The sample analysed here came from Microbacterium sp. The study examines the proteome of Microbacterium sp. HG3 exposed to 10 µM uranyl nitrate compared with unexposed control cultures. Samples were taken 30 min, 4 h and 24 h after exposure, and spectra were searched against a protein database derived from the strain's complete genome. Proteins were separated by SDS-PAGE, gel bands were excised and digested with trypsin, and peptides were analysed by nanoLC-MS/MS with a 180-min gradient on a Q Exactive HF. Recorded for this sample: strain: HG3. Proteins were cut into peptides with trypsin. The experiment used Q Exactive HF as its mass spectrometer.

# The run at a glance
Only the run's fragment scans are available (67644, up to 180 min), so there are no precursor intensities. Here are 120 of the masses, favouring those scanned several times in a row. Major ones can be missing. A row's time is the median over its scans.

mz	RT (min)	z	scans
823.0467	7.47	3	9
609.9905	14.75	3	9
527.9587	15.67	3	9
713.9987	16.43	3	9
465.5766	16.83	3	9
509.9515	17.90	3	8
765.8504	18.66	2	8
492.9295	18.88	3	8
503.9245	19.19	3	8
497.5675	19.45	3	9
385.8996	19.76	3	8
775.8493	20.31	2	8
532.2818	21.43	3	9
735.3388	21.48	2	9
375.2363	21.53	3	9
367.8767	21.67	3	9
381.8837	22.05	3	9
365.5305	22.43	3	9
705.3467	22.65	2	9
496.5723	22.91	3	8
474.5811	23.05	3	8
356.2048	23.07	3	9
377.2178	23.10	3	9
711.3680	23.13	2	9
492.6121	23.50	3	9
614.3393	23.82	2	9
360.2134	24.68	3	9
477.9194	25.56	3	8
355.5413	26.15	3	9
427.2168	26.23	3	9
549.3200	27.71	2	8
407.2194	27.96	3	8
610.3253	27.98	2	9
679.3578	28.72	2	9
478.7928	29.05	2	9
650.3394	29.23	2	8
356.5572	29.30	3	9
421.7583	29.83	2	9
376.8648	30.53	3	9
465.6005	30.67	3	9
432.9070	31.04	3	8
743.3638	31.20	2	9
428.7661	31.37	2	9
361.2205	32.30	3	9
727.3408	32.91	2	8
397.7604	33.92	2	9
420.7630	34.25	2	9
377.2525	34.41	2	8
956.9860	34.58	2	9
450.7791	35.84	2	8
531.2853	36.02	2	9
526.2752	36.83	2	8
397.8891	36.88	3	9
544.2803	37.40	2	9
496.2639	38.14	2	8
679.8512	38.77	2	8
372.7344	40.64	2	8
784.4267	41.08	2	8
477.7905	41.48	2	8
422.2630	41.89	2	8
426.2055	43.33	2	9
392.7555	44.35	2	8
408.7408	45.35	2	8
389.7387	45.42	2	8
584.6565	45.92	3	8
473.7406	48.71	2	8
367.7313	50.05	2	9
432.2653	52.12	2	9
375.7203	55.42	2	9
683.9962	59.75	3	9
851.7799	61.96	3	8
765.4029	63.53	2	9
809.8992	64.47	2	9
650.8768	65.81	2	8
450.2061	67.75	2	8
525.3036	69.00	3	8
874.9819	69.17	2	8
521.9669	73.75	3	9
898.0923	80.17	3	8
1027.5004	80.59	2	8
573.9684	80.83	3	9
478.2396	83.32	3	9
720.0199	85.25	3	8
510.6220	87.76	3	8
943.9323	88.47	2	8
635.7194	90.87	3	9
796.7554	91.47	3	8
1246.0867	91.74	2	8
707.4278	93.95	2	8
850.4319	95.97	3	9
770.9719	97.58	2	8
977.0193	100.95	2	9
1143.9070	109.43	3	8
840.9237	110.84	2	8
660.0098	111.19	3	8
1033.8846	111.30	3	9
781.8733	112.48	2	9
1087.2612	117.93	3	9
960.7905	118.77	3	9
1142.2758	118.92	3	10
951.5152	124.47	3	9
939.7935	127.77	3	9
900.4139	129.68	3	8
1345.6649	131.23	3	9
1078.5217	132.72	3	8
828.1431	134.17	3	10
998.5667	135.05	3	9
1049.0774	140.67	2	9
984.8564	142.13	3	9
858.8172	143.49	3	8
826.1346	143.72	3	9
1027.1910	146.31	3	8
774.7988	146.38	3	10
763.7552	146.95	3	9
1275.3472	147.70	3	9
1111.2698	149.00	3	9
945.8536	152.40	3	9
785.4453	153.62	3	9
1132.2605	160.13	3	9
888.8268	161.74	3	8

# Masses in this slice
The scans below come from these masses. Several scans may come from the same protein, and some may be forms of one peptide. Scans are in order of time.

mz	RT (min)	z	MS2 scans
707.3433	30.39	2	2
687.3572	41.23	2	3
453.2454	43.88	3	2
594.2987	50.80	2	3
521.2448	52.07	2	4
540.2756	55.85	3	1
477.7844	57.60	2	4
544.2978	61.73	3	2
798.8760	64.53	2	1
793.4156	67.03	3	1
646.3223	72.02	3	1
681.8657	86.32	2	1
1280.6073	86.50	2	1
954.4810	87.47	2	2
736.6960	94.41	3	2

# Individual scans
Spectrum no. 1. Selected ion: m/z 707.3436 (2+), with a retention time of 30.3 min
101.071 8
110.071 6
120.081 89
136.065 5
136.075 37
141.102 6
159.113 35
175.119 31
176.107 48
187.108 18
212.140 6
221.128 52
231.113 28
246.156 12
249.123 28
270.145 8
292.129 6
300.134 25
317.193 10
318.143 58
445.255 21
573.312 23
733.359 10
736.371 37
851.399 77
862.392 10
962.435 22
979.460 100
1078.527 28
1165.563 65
ID: FTSVQDYQQAAR (99%)
Fragment annotation: 101.071 is immonium Q, 120.081 is immonium F, 136.075 is immonium Y, 159.113 is int SV-CO, 175.119 is y1, 187.108 is int SV, 221.128 is a2, 231.113 is b2-H2O, 246.156 is y2, 249.123 is b2, 292.129 is int YQ, 317.193 is y3, 318.143 is b3-H2O, 445.255 is y4, 573.312 is y5, 736.371 is y6, 851.399 is y7, 962.435 is y8-NH3, 979.460 is y8, 1078.527 is y9, 1165.563 is y10

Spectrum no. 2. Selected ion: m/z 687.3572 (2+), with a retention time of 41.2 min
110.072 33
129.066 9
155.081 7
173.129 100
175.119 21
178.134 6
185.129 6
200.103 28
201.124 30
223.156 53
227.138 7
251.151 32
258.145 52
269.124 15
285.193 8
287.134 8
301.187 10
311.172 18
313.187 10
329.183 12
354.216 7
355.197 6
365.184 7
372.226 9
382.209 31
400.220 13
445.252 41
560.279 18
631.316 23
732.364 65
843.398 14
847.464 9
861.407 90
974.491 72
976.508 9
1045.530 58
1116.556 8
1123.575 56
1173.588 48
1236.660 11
ID: SIGAALETADAQAR (99%)
Fragment annotation: 129.066 is int GA, 173.129 is a2, 175.119 is y1, 185.129 is int AL, 200.103 is int AQ, 201.124 is b2, 258.145 is b3, 301.187 is a4, 311.172 is b4-H2O, 313.187 is int IGAA, 329.183 is b4, 372.226 is a5, 382.209 is b5-H2O, 400.220 is b5, 445.252 is y4, 560.279 is y5, 631.316 is y6, 732.364 is y7, 843.398 is y8-H2O, 861.407 is y8, 974.491 is y9, 1045.530 is y10, 1116.556 is y11, 1173.588 is y12

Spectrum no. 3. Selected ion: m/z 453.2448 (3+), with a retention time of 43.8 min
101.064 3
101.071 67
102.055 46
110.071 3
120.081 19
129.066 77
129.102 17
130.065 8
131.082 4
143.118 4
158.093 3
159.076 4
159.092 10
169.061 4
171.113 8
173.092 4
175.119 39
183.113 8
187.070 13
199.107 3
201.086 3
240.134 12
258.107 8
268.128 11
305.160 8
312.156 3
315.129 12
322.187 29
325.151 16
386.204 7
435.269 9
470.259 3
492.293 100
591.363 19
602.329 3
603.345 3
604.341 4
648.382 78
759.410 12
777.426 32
ID: no confident match

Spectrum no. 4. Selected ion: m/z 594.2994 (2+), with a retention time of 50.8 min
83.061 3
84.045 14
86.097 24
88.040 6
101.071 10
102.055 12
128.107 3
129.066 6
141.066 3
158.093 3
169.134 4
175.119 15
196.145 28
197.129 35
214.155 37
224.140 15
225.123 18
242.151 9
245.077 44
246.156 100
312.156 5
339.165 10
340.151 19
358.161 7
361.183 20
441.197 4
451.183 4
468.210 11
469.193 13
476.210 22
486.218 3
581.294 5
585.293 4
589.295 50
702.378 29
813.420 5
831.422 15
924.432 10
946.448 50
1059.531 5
ID: QLDEIIDDAR (99%)
Fragment annotation: 84.045 is immonium E-H2O, 86.097 is immonium L/I, 88.040 is immonium D, 101.071 is a1, 102.055 is immonium E, 158.093 is y1-NH3, 175.119 is y1, 214.155 is a2, 224.140 is b2-H2O, 225.123 is b2-NH3, 242.151 is b2, 245.077 is int DE, 246.156 is y2, 339.165 is b3-H2O, 340.151 is b3-NH3, 358.161 is int LDE, 361.183 is y3, 468.210 is b4-H2O, 469.193 is b4-NH3, 476.210 is y4, 486.218 is b4, 581.294 is b5-H2O, 585.293 is precursor-H2O++, 589.295 is y5, 702.378 is y6, 831.422 is y7, 924.432 is b8-H2O, 946.448 is y8, 1059.531 is y9

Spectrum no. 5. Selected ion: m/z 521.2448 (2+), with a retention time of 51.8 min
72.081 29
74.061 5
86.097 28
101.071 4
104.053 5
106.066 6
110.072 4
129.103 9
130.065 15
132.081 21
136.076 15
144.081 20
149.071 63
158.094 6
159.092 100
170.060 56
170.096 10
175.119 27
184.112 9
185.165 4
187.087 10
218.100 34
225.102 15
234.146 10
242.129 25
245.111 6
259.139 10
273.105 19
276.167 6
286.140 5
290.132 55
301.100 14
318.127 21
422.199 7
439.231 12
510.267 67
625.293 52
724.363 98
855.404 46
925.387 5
ID: WMVDAYTR (99%)
Fragment annotation: 72.081 is immonium V, 74.061 is immonium T, 104.053 is immonium M, 136.076 is immonium Y, 158.094 is y1-NH3, 159.092 is immonium W, 175.119 is y1, 259.139 is y2-NH3, 276.167 is y2, 286.140 is int VDA, 290.132 is a2, 318.127 is b2, 422.199 is y3-NH3, 439.231 is y3, 510.267 is y4, 625.293 is y5, 724.363 is y6, 855.404 is y7

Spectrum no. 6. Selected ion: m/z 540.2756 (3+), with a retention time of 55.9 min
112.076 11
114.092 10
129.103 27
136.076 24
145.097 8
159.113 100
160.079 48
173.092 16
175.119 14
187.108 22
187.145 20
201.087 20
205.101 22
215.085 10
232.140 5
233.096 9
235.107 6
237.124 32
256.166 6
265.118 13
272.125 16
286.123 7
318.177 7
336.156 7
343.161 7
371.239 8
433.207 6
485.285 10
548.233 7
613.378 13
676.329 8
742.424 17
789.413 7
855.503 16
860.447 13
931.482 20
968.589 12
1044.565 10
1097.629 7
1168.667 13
ID: MTAEAALAALKDDGNK (99%)
Fragment annotation: 129.103 is y1-H2O, 205.101 is a2, 215.085 is b2-H2O, 233.096 is b2, 286.123 is b3-H2O, 318.177 is y3, 433.207 is y4, 548.233 is y5, 676.329 is y6, 789.413 is y7, 860.447 is y8, 931.482 is y9, 1044.565 is y10
Probable second peptide in the scan: SVTYAELLEKNPVR [z=3] - 175.119 is y1, 187.108 is b2, 371.239 is y3, 485.285 is y4, 613.378 is y5, 742.424 is y6, 855.503 is y7, 968.589 is y8, 1097.629 is y9, 1168.667 is y10

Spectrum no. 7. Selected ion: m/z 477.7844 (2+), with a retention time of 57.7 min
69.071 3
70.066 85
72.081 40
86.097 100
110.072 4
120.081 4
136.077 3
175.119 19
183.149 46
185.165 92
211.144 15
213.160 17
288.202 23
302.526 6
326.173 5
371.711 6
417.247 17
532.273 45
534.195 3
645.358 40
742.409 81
ID: VIPLDELR (99%)
Fragment annotation: 70.066 is immonium P, 72.081 is immonium V, 86.097 is immonium L/I, 175.119 is y1, 183.149 is int IP-CO, 185.165 is a2, 211.144 is int IP, 213.160 is b2, 288.202 is y2, 326.173 is int PLD, 371.711 is y6++, 417.247 is y3, 532.273 is y4, 645.358 is y5, 742.409 is y6

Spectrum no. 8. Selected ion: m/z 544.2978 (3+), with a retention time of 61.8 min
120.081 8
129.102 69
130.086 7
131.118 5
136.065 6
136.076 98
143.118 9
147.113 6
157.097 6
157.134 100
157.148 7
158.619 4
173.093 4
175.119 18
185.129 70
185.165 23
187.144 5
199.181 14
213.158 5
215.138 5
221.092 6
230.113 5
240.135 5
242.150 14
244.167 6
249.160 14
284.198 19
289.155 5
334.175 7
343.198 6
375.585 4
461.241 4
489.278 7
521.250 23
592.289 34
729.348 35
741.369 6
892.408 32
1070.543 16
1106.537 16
ID: ALVLQTLYHAGAMSR (99%)
Fragment annotation: 136.076 is immonium Y, 157.134 is a2, 175.119 is y1, 185.129 is b2, 185.165 is int LV-CO, 187.144 is int TL-CO, 213.158 is int LV, 215.138 is int TL, 230.113 is int QT, 242.150 is int LQ, 284.198 is b3, 343.198 is int LQT, 521.250 is y5, 592.289 is y6, 729.348 is y7, 892.408 is y8, 1106.537 is y10

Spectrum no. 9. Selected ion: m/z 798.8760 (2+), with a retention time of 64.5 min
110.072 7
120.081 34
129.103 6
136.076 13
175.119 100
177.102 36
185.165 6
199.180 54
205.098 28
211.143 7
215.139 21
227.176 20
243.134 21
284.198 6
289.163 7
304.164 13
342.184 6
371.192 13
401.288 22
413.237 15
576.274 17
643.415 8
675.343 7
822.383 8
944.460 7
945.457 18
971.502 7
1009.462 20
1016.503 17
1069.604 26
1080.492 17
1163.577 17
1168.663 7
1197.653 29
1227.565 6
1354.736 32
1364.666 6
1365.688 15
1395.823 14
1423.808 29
ID: LEQFAWM(ox)VSAENR (99%)
Fragment annotation: 120.081 is immonium F, 175.119 is y1, 215.139 is a2, 243.134 is b2, 289.163 is y2, 371.192 is b3, 576.274 is y5, 675.343 is y6, 822.383 is y7, 944.460 is y8-CH4SO
Probable second peptide in the scan: IIGEVTADRLEILR [z=2] - 227.176 is b2, 284.198 is b3, 401.288 is y3, 413.237 is b4, 643.415 is y5, 1197.653 is b11, 1423.808 is b13

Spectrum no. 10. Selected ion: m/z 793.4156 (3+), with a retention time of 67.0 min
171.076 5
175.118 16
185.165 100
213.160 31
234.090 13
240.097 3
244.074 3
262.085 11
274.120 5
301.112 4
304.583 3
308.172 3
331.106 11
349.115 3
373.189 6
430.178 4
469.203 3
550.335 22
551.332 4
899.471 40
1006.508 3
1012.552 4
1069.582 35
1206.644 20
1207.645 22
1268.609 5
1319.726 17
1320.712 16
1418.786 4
ID: VIC(cam)TSVNDAVLHGLPHDYVLR (99%)
Fragment annotation: 175.118 is y1, 185.165 is a2, 213.160 is b2, 234.090 is int C(cam)T-CO, 244.074 is int C(cam)T-H2O, 262.085 is int C(cam)T, 274.120 is int IC(cam), 301.112 is int NDA, 308.172 is int LHG, 331.106 is int C(cam)TS-H2O, 349.115 is int C(cam)TS, 373.189 is b3, 550.335 is y4, 899.471 is y7, 1012.552 is y8, 1069.582 is y9, 1206.644 is y10, 1207.645 is y10 13C, 1319.726 is y11, 1418.786 is y12

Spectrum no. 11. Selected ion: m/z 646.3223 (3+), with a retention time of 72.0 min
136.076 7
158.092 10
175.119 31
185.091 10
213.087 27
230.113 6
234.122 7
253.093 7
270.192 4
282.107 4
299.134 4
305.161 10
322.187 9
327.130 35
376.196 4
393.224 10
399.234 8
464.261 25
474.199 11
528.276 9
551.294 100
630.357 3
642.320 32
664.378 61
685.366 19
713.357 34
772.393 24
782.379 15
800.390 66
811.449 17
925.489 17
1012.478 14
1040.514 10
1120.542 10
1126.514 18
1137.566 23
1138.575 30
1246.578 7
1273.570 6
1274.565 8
ID: RLEENASPDNFLSAAFR (99%)
Fragment annotation: 158.092 is y1-NH3, 175.119 is y1, 185.091 is int SP, 213.087 is int PD, 230.113 is int SAA, 270.192 is b2, 305.161 is y2-NH3, 322.187 is y2, 327.130 is int PDN, 376.196 is y3-NH3, 393.224 is y3, 399.234 is b3, 464.261 is y4, 474.199 is int PDNF, 528.276 is b4, 551.294 is y5, 642.320 is b5, 664.378 is y6, 685.366 is a6, 713.357 is b6, 772.393 is a7, 782.379 is b7-H2O, 800.390 is b7, 811.449 is y7, 925.489 is y8, 1012.478 is b9, 1040.514 is y9, 1120.542 is y10-NH3, 1126.514 is b10, 1137.566 is y10, 1138.575 is y10 13C, 1273.570 is b11, 1274.565 is b11 13C

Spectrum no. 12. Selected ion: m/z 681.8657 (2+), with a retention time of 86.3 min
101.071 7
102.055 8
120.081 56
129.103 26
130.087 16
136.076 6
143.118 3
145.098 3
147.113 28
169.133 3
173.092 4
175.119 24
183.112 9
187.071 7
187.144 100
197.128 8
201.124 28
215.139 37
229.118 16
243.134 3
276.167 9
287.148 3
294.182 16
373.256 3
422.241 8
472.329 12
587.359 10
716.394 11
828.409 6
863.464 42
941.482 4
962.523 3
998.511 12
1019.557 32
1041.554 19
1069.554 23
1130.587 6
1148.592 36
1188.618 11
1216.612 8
ID: TLEGVFEDVVVR (99%)
Fragment annotation: 102.055 is immonium E, 120.081 is immonium F, 175.119 is y1, 187.071 is int EG, 187.144 is a2, 197.128 is b2-H2O, 215.139 is b2, 243.134 is int LE, 373.256 is y3, 472.329 is y4, 716.394 is y6, 863.464 is y7, 962.523 is y8, 1019.557 is y9, 1130.587 is y10-H2O, 1148.592 is y10, 1188.618 is b11

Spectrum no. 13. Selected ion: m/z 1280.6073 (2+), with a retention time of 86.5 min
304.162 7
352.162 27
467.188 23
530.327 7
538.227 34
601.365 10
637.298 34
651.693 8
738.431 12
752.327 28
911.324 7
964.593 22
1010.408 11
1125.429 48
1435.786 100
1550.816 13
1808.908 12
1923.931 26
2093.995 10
ID: DVHDAVDEEDPTSADLLHAIIER (99%)
Fragment annotation: 304.162 is y2, 352.162 is b3, 467.188 is b4, 530.327 is y4, 538.227 is b5, 601.365 is y5, 637.298 is b6, 738.431 is y6, 752.327 is b7, 964.593 is y8, 1010.408 is b9, 1125.429 is b10, 1435.786 is y13, 1550.816 is y14, 1808.908 is y16, 1923.931 is y17

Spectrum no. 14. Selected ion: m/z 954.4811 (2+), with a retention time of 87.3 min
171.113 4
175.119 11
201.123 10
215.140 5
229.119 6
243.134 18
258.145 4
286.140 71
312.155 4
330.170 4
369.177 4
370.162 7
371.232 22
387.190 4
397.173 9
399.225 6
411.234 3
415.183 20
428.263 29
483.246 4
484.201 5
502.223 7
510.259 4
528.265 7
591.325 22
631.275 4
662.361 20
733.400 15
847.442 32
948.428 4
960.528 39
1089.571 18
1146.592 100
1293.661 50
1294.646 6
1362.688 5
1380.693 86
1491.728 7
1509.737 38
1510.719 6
ID: IGDLESFGELNAAYGPVR (99%)
Fragment annotation: 171.113 is b2, 175.119 is y1, 201.123 is int DL-CO, 215.140 is int LE-CO, 229.119 is int DL, 243.134 is int LE, 258.145 is a3, 286.140 is b3, 371.232 is a4, 399.225 is b4, 411.234 is y4-NH3, 415.183 is int GDLE, 428.263 is y4, 510.259 is b5-H2O, 528.265 is b5, 591.325 is y5, 662.361 is y6, 733.400 is y7, 847.442 is y8, 948.428 is b9, 960.528 is y9, 1089.571 is y10, 1146.592 is y11, 1293.661 is y12, 1362.688 is y13-H2O, 1380.693 is y13, 1491.728 is y14-H2O, 1509.737 is y14

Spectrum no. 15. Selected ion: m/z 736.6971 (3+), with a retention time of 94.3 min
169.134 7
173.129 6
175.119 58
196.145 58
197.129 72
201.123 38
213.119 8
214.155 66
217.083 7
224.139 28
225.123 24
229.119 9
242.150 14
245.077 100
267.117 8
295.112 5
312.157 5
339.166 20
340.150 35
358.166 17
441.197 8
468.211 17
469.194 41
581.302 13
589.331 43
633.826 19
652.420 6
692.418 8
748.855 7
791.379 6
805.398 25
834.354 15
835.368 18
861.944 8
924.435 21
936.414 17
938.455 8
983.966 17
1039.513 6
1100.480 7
ID: QLDEIIDDARTFSDTIAER (99%)
Fragment annotation: 175.119 is y1, 201.123 is int LD-CO, 214.155 is a2, 217.083 is int DT, 224.139 is b2-H2O, 225.123 is b2-NH3, 229.119 is int LD, 242.150 is b2, 245.077 is int DE, 339.166 is b3-H2O, 340.150 is b3-NH3, 358.166 is y3-NH3, 468.211 is b4-H2O, 469.194 is b4-NH3, 581.302 is b5-H2O, 589.331 is y5, 633.826 is y11++, 748.855 is y13++, 791.379 is y7, 805.398 is y14++, 861.944 is y15++, 924.435 is b8-H2O, 938.455 is y8, 983.966 is y17++, 1039.513 is y9

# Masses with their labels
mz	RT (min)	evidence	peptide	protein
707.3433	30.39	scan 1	FTSVQDYQQAAR	-
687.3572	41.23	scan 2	SIGAALETADAQAR	-
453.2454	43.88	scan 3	unknown	-
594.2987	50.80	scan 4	QLDEIIDDAR	DNA starvation/stationary phase protection protein (A0ACD4B2L5)
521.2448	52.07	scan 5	WMVDAYTR	Thymidine phosphorylase (A0ACD4B9M8)
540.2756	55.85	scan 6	MTAEAALAALKDDGNK	-
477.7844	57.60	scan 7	VIPLDELR	-
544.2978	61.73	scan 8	ALVLQTLYHAGAMSR	ROK family transcriptional regulator (A0AAJ6AQM3)
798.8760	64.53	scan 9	LEQFAWM(ox)VSAENR	DNA starvation/stationary phase protection protein (A0ACD4B2L5)
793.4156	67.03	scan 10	VIC(cam)TSVNDAVLHGLPHDYVLR	-
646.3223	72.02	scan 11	RLEENASPDNFLSAAFR	-
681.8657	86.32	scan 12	TLEGVFEDVVVR	ROK family transcriptional regulator (A0AAJ6AQM3)
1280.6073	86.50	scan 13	DVHDAVDEEDPTSADLLHAIIER	DNA starvation/stationary phase protection protein (A0ACD4B2L5)
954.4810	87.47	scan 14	IGDLESFGELNAAYGPVR	-
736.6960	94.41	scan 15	QLDEIIDDARTFSDTIAER	DNA starvation/stationary phase protection protein (A0ACD4B2L5)

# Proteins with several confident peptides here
- Scans 4, 9, 13 and 15: 4 peptides of DNA starvation/stationary phase protection protein (NMQ05_11965, A0ACD4B2L5, Microbacterium maritypicum). These scans cover residues 71-89 and 140-175 of its 180 residues.
- Scans 8 and 12: 2 peptides of ROK family transcriptional regulator (PWF71_04870, A0AAJ6AQM3, Microbacterium maritypicum). These scans cover residues 46-60 and 360-371 of its 395 residues.